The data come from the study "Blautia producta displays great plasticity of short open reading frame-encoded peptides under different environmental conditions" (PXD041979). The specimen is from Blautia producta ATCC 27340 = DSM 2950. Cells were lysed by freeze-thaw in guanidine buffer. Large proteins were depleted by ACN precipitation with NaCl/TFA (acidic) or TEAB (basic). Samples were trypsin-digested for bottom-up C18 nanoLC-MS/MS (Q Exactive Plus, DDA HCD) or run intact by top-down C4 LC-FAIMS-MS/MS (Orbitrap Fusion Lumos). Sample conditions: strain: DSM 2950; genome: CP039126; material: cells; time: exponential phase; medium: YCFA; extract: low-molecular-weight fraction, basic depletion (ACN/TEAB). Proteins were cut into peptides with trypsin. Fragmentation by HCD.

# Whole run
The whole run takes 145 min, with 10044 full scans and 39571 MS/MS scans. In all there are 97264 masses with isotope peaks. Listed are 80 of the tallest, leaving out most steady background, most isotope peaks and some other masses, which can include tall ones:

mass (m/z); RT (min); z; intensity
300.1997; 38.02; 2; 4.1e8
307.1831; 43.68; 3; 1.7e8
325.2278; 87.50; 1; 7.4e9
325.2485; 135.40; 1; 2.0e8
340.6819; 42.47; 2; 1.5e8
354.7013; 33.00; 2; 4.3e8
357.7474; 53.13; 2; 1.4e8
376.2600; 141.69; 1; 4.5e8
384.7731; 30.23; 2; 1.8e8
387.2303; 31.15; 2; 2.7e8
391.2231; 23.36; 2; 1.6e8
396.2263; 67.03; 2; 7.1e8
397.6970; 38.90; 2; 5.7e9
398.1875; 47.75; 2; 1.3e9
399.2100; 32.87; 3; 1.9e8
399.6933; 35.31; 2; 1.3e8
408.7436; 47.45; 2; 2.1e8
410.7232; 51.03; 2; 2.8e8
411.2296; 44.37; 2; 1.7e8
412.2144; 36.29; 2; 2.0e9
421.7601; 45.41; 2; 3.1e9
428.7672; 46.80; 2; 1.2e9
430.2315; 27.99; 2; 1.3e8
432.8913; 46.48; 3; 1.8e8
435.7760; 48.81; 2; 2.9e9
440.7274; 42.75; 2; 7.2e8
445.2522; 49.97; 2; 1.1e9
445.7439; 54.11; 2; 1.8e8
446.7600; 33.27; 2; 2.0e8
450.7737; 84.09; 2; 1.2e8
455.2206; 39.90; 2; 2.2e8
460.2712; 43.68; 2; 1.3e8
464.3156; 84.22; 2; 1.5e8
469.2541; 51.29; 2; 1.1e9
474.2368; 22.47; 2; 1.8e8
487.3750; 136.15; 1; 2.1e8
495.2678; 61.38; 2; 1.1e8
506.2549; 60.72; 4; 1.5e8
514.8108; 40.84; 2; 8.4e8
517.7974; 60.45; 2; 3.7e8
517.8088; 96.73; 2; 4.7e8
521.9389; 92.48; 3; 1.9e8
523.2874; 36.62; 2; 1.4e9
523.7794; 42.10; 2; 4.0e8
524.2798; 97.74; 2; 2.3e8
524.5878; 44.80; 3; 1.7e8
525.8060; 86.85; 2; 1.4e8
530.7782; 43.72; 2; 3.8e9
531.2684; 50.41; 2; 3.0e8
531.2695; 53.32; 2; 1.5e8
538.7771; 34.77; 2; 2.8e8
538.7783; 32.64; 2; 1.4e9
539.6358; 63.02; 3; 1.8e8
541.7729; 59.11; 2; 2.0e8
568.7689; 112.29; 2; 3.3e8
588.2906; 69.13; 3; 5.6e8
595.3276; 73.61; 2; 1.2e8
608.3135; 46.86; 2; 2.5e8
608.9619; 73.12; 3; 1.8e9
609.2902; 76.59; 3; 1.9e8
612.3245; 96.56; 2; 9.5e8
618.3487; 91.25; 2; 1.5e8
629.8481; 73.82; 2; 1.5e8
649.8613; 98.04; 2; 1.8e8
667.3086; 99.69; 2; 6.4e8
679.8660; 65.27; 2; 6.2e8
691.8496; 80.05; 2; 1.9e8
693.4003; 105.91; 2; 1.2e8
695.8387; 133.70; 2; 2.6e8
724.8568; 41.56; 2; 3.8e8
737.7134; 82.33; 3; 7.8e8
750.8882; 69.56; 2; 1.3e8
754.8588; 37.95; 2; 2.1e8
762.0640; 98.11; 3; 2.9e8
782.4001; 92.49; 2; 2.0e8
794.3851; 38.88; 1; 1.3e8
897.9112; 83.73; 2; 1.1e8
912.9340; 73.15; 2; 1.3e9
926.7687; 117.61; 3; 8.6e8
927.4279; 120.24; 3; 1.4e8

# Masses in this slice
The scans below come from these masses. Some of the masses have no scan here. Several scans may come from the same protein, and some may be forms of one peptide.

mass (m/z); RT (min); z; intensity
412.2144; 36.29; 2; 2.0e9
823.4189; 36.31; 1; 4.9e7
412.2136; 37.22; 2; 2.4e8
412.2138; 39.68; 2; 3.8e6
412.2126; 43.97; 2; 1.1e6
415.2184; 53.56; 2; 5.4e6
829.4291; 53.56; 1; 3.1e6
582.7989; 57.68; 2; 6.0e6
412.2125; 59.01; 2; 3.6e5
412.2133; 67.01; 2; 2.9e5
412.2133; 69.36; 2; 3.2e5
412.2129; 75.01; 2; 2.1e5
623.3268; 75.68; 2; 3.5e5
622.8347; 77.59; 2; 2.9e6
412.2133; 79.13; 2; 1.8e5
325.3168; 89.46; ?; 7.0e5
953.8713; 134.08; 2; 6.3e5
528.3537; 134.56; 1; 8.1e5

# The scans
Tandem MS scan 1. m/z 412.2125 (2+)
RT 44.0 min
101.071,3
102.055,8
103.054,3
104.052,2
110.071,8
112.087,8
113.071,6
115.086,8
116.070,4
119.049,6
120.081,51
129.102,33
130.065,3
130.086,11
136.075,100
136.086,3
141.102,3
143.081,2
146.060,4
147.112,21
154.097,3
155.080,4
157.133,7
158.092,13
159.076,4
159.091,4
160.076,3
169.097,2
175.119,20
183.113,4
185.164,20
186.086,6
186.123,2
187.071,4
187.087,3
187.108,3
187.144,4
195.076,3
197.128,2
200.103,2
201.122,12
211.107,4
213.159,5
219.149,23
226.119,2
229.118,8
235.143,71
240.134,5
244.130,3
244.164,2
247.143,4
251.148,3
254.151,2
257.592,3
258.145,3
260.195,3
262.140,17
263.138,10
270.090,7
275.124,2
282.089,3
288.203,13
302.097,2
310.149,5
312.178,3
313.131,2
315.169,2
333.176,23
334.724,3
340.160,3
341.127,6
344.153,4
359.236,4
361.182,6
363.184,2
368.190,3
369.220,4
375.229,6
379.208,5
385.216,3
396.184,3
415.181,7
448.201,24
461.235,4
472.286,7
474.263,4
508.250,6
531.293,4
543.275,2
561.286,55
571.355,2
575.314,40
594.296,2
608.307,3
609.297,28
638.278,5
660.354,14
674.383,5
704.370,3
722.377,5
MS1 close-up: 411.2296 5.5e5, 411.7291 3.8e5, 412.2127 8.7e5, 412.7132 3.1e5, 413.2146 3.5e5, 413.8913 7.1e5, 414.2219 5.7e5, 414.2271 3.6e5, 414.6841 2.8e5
Matches:
1. YVIDADK [near certain]
From: Ferredoxin (GXM18_22610, A0ABX6JHA4)
Interpreted peaks: 129.102 [y1-18], 130.086 [y1-17], 136.075 [immonium Y], 147.112 [y1], 235.143 [a2], 244.130 [y2-18], 262.140 [y2], 263.138 [b2], 302.097 [int. DAD], 315.169 [y3-18], 333.176 [y3], 415.181 [int. IDAD], 448.201 [y4], 543.275 [y5-18], 561.286 [y5], 660.354 [y6]

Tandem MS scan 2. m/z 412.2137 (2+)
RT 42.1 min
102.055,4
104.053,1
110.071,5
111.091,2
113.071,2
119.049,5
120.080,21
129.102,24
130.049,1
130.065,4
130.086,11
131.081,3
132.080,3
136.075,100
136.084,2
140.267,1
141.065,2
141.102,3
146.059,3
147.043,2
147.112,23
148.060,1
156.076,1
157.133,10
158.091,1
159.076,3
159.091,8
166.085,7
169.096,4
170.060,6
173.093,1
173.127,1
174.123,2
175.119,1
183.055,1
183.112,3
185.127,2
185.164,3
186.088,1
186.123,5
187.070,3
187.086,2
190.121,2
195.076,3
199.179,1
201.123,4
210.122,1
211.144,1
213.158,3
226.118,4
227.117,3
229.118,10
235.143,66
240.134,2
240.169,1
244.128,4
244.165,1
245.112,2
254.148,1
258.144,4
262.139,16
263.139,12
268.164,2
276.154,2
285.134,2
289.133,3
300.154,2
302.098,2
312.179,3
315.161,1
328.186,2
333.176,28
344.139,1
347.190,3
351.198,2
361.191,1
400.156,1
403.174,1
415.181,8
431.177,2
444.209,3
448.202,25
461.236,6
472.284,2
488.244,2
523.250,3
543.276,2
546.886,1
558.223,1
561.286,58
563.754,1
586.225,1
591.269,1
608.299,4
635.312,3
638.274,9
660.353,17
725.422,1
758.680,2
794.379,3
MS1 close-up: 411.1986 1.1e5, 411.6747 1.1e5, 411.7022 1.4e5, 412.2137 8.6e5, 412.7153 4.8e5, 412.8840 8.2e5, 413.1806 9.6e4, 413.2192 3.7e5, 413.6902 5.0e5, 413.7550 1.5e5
Same precursor as scan 1, but 2 min earlier. The peaks in common include that scan's b2, y1, y2, y3, y4, y5 and y6.
Matches:
1. YVIDADK [near certain]
From: Ferredoxin (GXM18_22610, A0ABX6JHA4)
Interpreted peaks: 129.102 [y1-18], 130.086 [y1-17], 136.075 [immonium Y], 147.112 [y1], 159.076 [int. DA-28], 185.164 [int. VI-28], 187.070 [int. DA], 201.123 [int. ID-28], 213.158 [int. VI], 229.118 [int. ID], 235.143 [a2], 244.128 [y2-18], 245.112 [y2-17], 262.139 [y2], 263.139 [b2], 300.154 [int. IDA], 302.098 [int. DAD], 328.186 [int. VID], 333.176 [y3], 415.181 [int. IDAD], 431.177 [y4-17], 448.202 [y4], 543.276 [y5-18], 561.286 [y5], 660.353 [y6]

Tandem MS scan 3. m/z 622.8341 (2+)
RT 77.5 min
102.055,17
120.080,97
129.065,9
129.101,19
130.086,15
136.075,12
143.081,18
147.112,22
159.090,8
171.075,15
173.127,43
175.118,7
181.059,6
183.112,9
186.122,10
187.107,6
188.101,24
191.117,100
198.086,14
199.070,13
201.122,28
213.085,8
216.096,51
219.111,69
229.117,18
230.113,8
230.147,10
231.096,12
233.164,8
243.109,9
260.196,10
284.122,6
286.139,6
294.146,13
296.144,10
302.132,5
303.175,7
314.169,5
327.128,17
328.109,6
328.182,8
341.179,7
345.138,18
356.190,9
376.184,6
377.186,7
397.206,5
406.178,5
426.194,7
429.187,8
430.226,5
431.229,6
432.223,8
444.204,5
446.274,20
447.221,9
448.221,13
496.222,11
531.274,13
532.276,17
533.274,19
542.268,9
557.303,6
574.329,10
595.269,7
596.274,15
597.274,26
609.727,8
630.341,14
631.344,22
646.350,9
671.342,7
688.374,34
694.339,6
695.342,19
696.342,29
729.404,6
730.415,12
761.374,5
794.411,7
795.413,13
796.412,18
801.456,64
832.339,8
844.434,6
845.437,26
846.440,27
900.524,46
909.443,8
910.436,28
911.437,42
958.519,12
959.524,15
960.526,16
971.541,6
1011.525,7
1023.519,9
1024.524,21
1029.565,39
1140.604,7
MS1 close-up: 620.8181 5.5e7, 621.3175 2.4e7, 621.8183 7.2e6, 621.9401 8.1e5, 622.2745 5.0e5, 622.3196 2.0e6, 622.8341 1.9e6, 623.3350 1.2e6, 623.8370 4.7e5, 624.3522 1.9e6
Matches:
1. NTEVLNQWLK [near certain]
From: 3-isopropylmalate dehydrogenase (BLCOC_04480, A0ABZ0U7A5)
Interpreted peaks: 102.055 [immonium E], 129.101 [y1-18], 130.086 [y1-17], 147.112 [y1], 159.090 [immonium W], 188.101 [a2], 198.086 [b2-18], 199.070 [b2-17], 216.096 [b2], 260.196 [y2], 327.128 [b3-18], 328.109 [b3-17], 345.138 [b3], 356.190 [int. LNQ], 426.194 [b4-18], 429.187 [int. NQW], 444.204 [b4], 446.274 [y3], 542.268 [int. LNQW], 557.303 [y4-17], 574.329 [y4], 688.374 [y5], 801.456 [y6], 900.524 [y7], 1029.565 [y8]

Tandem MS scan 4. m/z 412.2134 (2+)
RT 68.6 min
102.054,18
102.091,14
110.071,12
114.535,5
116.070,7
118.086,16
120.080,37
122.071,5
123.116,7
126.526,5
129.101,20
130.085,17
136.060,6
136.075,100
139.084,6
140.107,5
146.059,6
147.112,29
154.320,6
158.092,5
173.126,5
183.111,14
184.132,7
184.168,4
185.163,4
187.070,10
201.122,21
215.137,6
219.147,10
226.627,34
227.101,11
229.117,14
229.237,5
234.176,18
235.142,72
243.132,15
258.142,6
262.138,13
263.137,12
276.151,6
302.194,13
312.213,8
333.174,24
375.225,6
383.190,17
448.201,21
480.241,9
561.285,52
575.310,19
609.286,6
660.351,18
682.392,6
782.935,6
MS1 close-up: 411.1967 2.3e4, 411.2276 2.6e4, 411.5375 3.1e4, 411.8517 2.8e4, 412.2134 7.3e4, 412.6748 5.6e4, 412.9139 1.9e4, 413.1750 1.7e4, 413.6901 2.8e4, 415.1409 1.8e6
Same precursor as scan 2, but 27 min later. Recurring here: that scan's b2, y1, y2, y3, y4, y5 and y6.
Matches:
1. YVIDADK [very likely]
From: Ferredoxin (GXM18_22610, A0ABX6JHA4)
Interpreted peaks: 129.101 [y1-18], 130.085 [y1-17], 136.075 [immonium Y], 147.112 [y1], 187.070 [int. DA], 201.122 [int. ID-28], 229.117 [int. ID], 235.142 [a2], 262.138 [y2], 263.137 [b2], 333.174 [y3], 448.201 [y4], 561.285 [y5], 660.351 [y6]

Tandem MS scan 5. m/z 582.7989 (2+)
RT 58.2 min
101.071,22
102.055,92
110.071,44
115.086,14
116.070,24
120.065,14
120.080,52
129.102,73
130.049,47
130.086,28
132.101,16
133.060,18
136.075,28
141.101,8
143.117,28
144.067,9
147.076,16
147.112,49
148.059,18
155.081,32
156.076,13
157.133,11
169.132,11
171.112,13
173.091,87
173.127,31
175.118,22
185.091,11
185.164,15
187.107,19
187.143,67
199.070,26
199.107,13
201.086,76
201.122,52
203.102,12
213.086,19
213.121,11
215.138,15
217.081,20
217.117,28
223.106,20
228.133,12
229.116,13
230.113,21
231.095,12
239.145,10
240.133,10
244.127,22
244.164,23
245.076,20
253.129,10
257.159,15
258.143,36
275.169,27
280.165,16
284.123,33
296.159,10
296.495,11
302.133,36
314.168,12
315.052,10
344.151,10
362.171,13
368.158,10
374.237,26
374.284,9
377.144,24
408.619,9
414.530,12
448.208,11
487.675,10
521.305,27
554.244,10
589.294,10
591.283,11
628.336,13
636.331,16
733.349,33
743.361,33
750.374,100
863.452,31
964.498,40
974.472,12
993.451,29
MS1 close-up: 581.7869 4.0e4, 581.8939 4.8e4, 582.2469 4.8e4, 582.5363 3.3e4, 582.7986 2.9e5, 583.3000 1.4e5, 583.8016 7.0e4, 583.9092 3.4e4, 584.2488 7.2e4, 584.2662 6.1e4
Matches:
1. AETINDFVQK [near certain]
From: 3-isopropylmalate dehydrogenase (BLCOC_04480, A0ABZ0U7A5)
Interpreted peaks: 101.071 [immonium Q], 102.055 [immonium E], 120.080 [immonium F], 129.102 [y1-18], 130.086 [y1-17], 147.112 [y1], 173.091 [a2], 201.086 [b2], 257.159 [y2-18], 258.143 [y2-17], 275.169 [y2], 284.123 [b3-18], 302.133 [b3], 362.171 [int. DFV], 374.237 [y3], 377.144 [int. NDF], 521.305 [y4], 636.331 [y5], 733.349 [y6-17], 750.374 [y6], 863.452 [y7], 964.498 [y8]

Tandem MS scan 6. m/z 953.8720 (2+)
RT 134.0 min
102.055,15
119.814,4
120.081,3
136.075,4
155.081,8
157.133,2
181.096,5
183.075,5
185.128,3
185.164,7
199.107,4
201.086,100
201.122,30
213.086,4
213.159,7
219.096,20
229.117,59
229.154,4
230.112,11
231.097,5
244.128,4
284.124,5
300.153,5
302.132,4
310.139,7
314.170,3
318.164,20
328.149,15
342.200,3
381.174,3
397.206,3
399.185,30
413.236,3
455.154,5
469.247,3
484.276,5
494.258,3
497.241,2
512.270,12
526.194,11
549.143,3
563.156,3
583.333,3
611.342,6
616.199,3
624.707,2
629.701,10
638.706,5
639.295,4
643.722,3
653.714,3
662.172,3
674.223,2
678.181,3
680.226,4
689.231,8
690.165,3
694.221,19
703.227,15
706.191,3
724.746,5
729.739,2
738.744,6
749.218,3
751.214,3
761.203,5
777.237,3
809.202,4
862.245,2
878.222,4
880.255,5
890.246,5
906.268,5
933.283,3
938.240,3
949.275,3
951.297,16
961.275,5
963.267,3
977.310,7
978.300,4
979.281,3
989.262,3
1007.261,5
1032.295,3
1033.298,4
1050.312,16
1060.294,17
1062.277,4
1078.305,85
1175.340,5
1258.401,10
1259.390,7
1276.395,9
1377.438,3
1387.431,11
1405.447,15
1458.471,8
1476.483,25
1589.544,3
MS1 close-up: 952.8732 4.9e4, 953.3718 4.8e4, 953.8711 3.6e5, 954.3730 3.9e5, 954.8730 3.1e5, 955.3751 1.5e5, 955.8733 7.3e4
Matches:
1. CVDCGTCAEACPTEAIVEA with a sodium ion in place of a proton (+21.982 Da); the site is not settled [long shot]
From: Ferredoxin (GXM18_22610, A0ABX6JHA4), if the peptide is right
Interpreted peaks: 102.055 [immonium E], 201.086 [y2-18], 219.096 [y2], 284.124 [int. TEA-18], 300.153 [y3-18], 302.132 [int. TEA], 310.139 [int. PTE-18], 314.170 [int. EAI], 318.164 [y3], 328.149 [int. PTE], 342.200 [int. IVE], 399.185 [int. PTEA], 413.236 [y4-18], 484.276 [y5-18], 512.270 [int. PTEAI], 1050.312 [a11], 1060.294 [b11-18], 1078.305 [b11], 1175.340 [b12], 1258.401 [b13-18], 1276.395 [b13], 1387.431 [b14-18], 1405.447 [b14], 1458.471 [b15-18], 1476.483 [b15], 1589.544 [b16]

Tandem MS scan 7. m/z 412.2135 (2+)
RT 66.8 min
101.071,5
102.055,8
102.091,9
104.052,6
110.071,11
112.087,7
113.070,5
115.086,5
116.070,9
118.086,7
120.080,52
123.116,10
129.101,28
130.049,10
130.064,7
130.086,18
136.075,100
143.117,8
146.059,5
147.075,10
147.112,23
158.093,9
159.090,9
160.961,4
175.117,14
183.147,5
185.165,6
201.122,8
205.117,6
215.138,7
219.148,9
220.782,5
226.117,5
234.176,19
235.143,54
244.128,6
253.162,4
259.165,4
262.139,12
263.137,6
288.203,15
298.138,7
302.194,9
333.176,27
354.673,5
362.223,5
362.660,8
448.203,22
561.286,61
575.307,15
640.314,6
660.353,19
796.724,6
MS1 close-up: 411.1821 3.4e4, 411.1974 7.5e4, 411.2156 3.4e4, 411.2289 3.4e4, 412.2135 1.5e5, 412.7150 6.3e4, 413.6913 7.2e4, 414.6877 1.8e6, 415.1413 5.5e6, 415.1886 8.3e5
The same precursor as scan 4, but 2 min earlier. The peaks in common include that scan's b2, y1, y2, y3, y4, y5 and y6.
Matches:
1. YVIDADK [near certain]
From: Ferredoxin (GXM18_22610, A0ABX6JHA4)
Interpreted peaks: 129.101 [y1-18], 130.086 [y1-17], 136.075 [immonium Y], 147.112 [y1], 235.143 [a2], 244.128 [y2-18], 262.139 [y2], 263.137 [b2], 333.176 [y3], 448.203 [y4], 561.286 [y5], 660.353 [y6]

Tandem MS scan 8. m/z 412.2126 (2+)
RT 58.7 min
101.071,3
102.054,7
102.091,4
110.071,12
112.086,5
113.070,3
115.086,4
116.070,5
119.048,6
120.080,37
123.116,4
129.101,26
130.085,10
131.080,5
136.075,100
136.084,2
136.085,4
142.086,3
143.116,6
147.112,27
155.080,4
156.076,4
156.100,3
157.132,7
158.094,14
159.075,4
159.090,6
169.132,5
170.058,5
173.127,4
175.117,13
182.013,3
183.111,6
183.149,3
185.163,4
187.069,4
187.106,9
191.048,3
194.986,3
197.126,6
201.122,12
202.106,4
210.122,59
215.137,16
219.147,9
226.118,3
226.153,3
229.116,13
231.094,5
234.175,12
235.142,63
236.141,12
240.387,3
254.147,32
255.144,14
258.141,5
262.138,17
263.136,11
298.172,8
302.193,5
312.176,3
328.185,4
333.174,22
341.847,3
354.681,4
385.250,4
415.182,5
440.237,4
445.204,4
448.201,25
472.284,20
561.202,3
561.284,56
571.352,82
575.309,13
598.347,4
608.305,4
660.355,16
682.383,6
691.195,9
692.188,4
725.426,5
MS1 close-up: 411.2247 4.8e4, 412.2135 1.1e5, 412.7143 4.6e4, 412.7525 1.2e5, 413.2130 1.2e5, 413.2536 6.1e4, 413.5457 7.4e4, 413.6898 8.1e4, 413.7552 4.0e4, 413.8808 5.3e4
Same precursor as scan 1, but 15 min later. Recurring here: scan 1's b2, y1, y2, y3, y4, y5 and y6.
Matches:
1. YVIDADK [very likely]
From: Ferredoxin (GXM18_22610, A0ABX6JHA4)
Interpreted peaks: 129.101 [y1-18], 130.085 [y1-17], 136.075 [immonium Y], 147.112 [y1], 235.142 [a2], 262.138 [y2], 263.136 [b2], 328.185 [int. VID], 333.174 [y3], 415.182 [int. IDAD], 448.201 [y4], 561.284 [y5], 660.355 [y6]

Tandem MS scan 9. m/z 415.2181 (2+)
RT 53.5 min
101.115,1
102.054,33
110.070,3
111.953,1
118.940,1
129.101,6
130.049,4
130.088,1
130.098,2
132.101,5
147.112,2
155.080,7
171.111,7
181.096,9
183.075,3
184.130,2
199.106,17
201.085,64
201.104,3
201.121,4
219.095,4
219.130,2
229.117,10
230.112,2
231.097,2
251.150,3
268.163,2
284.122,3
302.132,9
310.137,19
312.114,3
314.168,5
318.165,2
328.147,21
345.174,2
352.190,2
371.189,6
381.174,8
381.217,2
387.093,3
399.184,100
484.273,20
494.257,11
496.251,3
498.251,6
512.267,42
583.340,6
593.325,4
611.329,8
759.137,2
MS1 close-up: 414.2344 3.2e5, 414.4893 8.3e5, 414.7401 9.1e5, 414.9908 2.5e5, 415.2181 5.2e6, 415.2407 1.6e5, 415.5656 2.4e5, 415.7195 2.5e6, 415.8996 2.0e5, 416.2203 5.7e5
Matches:
1. PTEAIVEA [near certain]
From: Ferredoxin (GXM18_22610, A0ABX6JHA4)
Interpreted peaks: 102.054 [immonium E], 171.111 [a2], 181.096 [b2-18], 199.106 [b2], 201.085 [y2-18], 201.121 [int. VE-28], 219.095 [y2], 229.117 [int. VE], 231.097 [int. TE], 284.122 [int. TEA-18], 302.132 [int. TEA], 310.137 [b3-18], 314.168 [int. EAI], 318.165 [y3], 328.147 [b3], 371.189 [a4], 381.174 [b4-18], 399.184 [b4], 484.273 [y5-18], 494.257 [b5-18], 512.267 [b5], 583.340 [a6], 593.325 [b6-18], 611.329 [b6]

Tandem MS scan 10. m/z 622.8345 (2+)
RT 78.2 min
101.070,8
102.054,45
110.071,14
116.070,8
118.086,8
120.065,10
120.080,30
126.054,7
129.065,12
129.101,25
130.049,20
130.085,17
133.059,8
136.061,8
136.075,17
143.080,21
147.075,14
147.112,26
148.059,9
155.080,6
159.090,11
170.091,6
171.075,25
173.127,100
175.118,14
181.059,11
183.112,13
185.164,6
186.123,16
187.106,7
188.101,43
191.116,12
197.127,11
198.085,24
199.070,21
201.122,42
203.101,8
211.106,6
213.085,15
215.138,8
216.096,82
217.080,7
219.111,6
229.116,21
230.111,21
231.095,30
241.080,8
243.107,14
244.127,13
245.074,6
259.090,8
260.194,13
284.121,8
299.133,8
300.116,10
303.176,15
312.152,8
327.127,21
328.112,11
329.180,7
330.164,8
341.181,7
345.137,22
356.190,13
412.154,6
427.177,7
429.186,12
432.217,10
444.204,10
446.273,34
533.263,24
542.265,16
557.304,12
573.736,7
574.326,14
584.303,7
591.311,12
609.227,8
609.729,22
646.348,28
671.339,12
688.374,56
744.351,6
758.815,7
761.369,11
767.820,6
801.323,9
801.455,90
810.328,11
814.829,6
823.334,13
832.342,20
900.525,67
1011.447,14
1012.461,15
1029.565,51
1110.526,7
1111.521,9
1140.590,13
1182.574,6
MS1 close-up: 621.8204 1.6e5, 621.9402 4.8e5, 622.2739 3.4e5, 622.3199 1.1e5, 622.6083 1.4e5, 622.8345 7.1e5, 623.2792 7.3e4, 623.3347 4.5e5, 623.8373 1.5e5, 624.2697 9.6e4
Same precursor as scan 3. Recurring here: scan 3's y1, y2, y3, y4, y5, y6, y7 and y8.
Matches:
1. NTEVLNQWLK [near certain]
From: 3-isopropylmalate dehydrogenase (BLCOC_04480, A0ABZ0U7A5)
Interpreted peaks: 101.070 [immonium Q], 102.054 [immonium E], 129.101 [y1-18], 130.085 [y1-17], 147.112 [y1], 159.090 [immonium W], 188.101 [a2], 198.085 [b2-18], 199.070 [b2-17], 216.096 [b2], 260.194 [y2], 312.152 [int. TEV-18], 327.127 [b3-18], 328.112 [b3-17], 330.164 [int. TEV], 345.137 [b3], 356.190 [int. LNQ], 427.177 [b4-17], 429.186 [int. NQW], 444.204 [b4], 446.273 [y3], 542.265 [int. LNQW], 557.304 [y4-17], 574.326 [y4], 688.374 [y5], 801.455 [y6], 900.525 [y7], 1029.565 [y8]

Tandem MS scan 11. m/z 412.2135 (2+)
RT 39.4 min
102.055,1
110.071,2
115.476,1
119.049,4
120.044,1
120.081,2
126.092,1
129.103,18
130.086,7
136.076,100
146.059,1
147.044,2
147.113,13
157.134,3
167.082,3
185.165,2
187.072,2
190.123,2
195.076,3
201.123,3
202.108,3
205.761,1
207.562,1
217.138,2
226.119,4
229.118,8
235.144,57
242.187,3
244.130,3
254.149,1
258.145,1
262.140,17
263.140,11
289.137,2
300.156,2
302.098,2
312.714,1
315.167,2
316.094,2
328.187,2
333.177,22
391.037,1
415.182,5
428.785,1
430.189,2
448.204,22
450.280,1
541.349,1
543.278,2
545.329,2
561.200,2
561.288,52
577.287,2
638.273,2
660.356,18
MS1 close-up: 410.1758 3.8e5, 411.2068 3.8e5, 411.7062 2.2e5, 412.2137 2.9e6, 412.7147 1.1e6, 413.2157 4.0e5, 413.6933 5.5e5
Same precursor as scan 7, but 27 min earlier. Shared peaks include that scan's b2, y1, y2, y3, y4, y5 and y6.
Matches:
1. YVIDADK [near certain]
From: Ferredoxin (GXM18_22610, A0ABX6JHA4)
Interpreted peaks: 129.103 [y1-18], 130.086 [y1-17], 136.076 [immonium Y], 147.113 [y1], 187.072 [int. DA], 201.123 [int. ID-28], 229.118 [int. ID], 235.144 [a2], 244.130 [y2-18], 262.140 [y2], 263.140 [b2], 300.156 [int. IDA], 302.098 [int. DAD], 315.167 [y3-18], 328.187 [int. VID], 333.177 [y3], 415.182 [int. IDAD], 430.189 [y4-18], 448.204 [y4], 543.278 [y5-18], 561.288 [y5], 660.356 [y6]

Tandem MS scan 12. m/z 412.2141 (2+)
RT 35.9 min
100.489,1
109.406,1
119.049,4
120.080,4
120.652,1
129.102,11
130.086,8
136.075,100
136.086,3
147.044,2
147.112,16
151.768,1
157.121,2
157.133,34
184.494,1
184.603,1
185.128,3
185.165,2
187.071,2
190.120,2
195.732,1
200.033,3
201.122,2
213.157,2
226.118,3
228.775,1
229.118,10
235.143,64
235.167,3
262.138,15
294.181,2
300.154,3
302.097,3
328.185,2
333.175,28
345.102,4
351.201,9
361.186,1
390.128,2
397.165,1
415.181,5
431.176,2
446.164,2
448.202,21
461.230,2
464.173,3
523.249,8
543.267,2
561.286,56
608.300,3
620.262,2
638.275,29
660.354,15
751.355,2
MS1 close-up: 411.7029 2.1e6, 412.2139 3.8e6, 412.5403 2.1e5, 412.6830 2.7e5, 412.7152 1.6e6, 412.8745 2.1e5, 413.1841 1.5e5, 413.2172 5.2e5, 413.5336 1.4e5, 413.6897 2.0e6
Same precursor as scan 2, but 6 min earlier. Recurring here: scan 2's y1, y2, y3, y4, y5 and y6.
Matches:
1. YVIDADK [near certain]
From: Ferredoxin (GXM18_22610, A0ABX6JHA4)
Interpreted peaks: 129.102 [y1-18], 130.086 [y1-17], 136.075 [immonium Y], 147.112 [y1], 185.165 [int. VI-28], 187.071 [int. DA], 201.122 [int. ID-28], 213.157 [int. VI], 229.118 [int. ID], 235.143 [a2], 262.138 [y2], 300.154 [int. IDA], 302.097 [int. DAD], 328.185 [int. VID], 333.175 [y3], 415.181 [int. IDAD], 431.176 [y4-17], 448.202 [y4], 561.286 [y5], 660.354 [y6]

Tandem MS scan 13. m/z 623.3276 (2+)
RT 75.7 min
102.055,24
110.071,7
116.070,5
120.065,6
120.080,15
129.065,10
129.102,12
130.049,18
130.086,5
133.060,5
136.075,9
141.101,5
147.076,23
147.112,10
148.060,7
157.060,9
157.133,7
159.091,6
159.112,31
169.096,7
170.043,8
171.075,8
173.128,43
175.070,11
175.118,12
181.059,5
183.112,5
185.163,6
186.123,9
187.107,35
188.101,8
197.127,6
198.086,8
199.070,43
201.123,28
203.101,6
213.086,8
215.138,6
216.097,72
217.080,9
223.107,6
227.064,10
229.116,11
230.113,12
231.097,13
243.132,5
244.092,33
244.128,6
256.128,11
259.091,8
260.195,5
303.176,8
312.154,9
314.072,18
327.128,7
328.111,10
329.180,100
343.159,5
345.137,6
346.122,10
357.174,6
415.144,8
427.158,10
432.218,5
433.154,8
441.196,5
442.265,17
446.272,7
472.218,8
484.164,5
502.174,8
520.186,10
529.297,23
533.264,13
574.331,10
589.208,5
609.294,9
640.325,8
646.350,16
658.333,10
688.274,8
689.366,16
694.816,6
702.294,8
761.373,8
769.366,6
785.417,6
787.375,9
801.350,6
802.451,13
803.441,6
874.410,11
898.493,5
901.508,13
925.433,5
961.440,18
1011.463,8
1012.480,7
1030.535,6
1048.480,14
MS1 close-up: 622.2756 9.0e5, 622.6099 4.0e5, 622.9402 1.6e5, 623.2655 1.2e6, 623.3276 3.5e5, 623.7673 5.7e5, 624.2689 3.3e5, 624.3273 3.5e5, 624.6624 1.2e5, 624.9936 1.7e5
Compared with scan 10, this peptide measures about 0.99 Da heavier. Recurring here: that scan's b2, b3, y1, y2, y3 and y4. Shifted by that mass: scan 10's y7 to 901.508.
Matches:
1. NTEVLN(deam)QWLK [very likely]
2. NTEVLNQ(deam)WLK [long shot]
Too few site-determining ions to place the modification firmly.
From: 3-isopropylmalate dehydrogenase (BLCOC_04480, A0ABZ0U7A5)
Interpreted peaks under the best match: 102.055 [immonium E], 129.102 [y1-18], 130.086 [y1-17], 147.112 [y1], 159.091 [immonium W], 188.101 [a2], 198.086 [b2-18], 199.070 [b2-17], 216.097 [b2], 260.195 [y2], 327.128 [b3-18], 328.111 [b3-17], 345.137 [b3], 357.174 [int. LN(deam)Q], 446.272 [y3], 574.331 [y4], 785.417 [y6-17], 901.508 [y7]

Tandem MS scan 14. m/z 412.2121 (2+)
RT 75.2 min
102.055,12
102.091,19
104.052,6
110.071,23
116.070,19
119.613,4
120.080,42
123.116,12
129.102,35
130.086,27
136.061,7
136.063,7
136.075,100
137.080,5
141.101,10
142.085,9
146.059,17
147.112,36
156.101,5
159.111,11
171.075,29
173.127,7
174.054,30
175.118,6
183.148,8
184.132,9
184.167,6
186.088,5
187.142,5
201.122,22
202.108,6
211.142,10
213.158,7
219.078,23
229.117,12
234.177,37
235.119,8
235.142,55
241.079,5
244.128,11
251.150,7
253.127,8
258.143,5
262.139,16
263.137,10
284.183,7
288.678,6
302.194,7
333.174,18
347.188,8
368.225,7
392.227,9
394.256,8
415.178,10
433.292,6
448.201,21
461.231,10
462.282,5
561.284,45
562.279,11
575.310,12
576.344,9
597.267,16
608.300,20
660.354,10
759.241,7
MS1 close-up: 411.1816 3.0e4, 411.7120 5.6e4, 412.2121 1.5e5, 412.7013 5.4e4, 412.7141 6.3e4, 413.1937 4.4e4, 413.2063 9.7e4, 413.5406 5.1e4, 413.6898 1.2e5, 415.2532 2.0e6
Same precursor as scan 1, but 31 min later. Shared peaks include scan 1's b2, y1, y2, y3, y4, y5 and y6.
Matches:
1. YVIDADK [near certain]
From: Ferredoxin (GXM18_22610, A0ABX6JHA4)
Interpreted peaks: 129.102 [y1-18], 130.086 [y1-17], 136.075 [immonium Y], 147.112 [y1], 235.142 [a2], 244.128 [y2-18], 262.139 [y2], 263.137 [b2], 333.174 [y3], 415.178 [int. IDAD], 448.201 [y4], 561.284 [y5], 562.279 [b5], 660.354 [y6]

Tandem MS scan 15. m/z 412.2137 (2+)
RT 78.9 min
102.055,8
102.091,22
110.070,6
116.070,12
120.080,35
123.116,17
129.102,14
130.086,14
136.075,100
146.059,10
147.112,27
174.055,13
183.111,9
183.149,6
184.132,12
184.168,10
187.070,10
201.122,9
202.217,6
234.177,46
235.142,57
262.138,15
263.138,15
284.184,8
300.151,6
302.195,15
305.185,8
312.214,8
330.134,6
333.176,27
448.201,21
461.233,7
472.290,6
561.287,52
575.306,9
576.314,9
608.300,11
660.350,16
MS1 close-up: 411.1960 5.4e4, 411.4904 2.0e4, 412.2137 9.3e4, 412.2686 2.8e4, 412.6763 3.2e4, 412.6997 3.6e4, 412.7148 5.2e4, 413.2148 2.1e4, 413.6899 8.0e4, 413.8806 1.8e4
The same precursor as scan 2, but 37 min later. Recurring here: scan 2's b2, y1, y2, y3, y4, y5 and y6.
Matches:
1. YVIDADK [near certain]
From: Ferredoxin (GXM18_22610, A0ABX6JHA4)
Interpreted peaks: 129.102 [y1-18], 130.086 [y1-17], 136.075 [immonium Y], 147.112 [y1], 187.070 [int. DA], 235.142 [a2], 262.138 [y2], 263.138 [b2], 333.176 [y3], 448.201 [y4], 561.287 [y5], 660.350 [y6]

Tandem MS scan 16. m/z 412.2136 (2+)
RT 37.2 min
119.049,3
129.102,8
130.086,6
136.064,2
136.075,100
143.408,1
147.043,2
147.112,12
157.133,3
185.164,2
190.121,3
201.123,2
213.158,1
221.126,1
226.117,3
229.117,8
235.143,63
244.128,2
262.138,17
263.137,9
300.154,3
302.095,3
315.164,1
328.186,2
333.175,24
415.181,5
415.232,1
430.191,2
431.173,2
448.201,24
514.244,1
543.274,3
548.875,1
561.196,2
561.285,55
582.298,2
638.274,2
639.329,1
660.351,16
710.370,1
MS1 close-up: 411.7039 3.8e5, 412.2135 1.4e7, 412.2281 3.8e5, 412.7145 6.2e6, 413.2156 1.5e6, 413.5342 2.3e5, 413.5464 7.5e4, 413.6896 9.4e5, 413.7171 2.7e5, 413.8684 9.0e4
Same precursor as scan 7, but 30 min earlier. Shared peaks include scan 7's b2, y1, y2, y3, y4, y5 and y6.
Matches:
1. YVIDADK [near certain]
From: Ferredoxin (GXM18_22610, A0ABX6JHA4)
Interpreted peaks: 129.102 [y1-18], 130.086 [y1-17], 136.075 [immonium Y], 147.112 [y1], 185.164 [int. VI-28], 201.123 [int. ID-28], 213.158 [int. VI], 229.117 [int. ID], 235.143 [a2], 244.128 [y2-18], 262.138 [y2], 263.137 [b2], 300.154 [int. IDA], 302.095 [int. DAD], 315.164 [y3-18], 328.186 [int. VID], 333.175 [y3], 415.181 [int. IDAD], 430.191 [y4-18], 431.173 [y4-17], 448.201 [y4], 543.274 [y5-18], 561.285 [y5], 660.351 [y6]

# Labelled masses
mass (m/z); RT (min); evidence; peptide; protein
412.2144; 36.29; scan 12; YVIDADK; Ferredoxin (A0ABX6JHA4)
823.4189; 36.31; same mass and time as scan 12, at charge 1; YVIDADK; Ferredoxin (A0ABX6JHA4)
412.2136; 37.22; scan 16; YVIDADK; Ferredoxin (A0ABX6JHA4)
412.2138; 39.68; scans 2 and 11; YVIDADK; Ferredoxin (A0ABX6JHA4)
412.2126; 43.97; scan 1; YVIDADK; Ferredoxin (A0ABX6JHA4)
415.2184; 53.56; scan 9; PTEAIVEA; Ferredoxin (A0ABX6JHA4)
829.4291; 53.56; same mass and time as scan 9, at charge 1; PTEAIVEA; Ferredoxin (A0ABX6JHA4)
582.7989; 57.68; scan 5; AETINDFVQK; 3-isopropylmalate dehydrogenase (A0ABZ0U7A5)
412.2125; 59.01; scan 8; YVIDADK; Ferredoxin (A0ABX6JHA4)
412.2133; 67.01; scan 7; YVIDADK; Ferredoxin (A0ABX6JHA4)
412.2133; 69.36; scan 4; YVIDADK; Ferredoxin (A0ABX6JHA4)
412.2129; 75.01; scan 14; YVIDADK; Ferredoxin (A0ABX6JHA4)
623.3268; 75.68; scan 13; NTEVLN(deam)QWLK (site uncertain); 3-isopropylmalate dehydrogenase (A0ABZ0U7A5)
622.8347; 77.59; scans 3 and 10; NTEVLNQWLK; 3-isopropylmalate dehydrogenase (A0ABZ0U7A5)
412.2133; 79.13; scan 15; YVIDADK; Ferredoxin (A0ABX6JHA4)
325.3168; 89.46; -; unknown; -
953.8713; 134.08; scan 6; CVDCGTCAEACPTEAIVEA and a sodium ion in place of a proton (+21.982 Da), position not fixed by the fragments (only a guess); Ferredoxin (A0ABX6JHA4), if the peptide is right
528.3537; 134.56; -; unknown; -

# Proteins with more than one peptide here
- Scans 1, 2, 4, 7, 8, 9, 11, 12, 14, 15 and 16: 2 peptides of Ferredoxin (GXM18_22610, A0ABX6JHA4). These scans cover residues 31-37 and 49-56 of its 56 residues. Scan 6 may belong here too.
- Scans 3, 5, 10 and 13: 2 peptides of 3-isopropylmalate dehydrogenase (BLCOC_04480, A0ABZ0U7A5). These scans cover residues 268-277 and 282-291 of its 295 residues.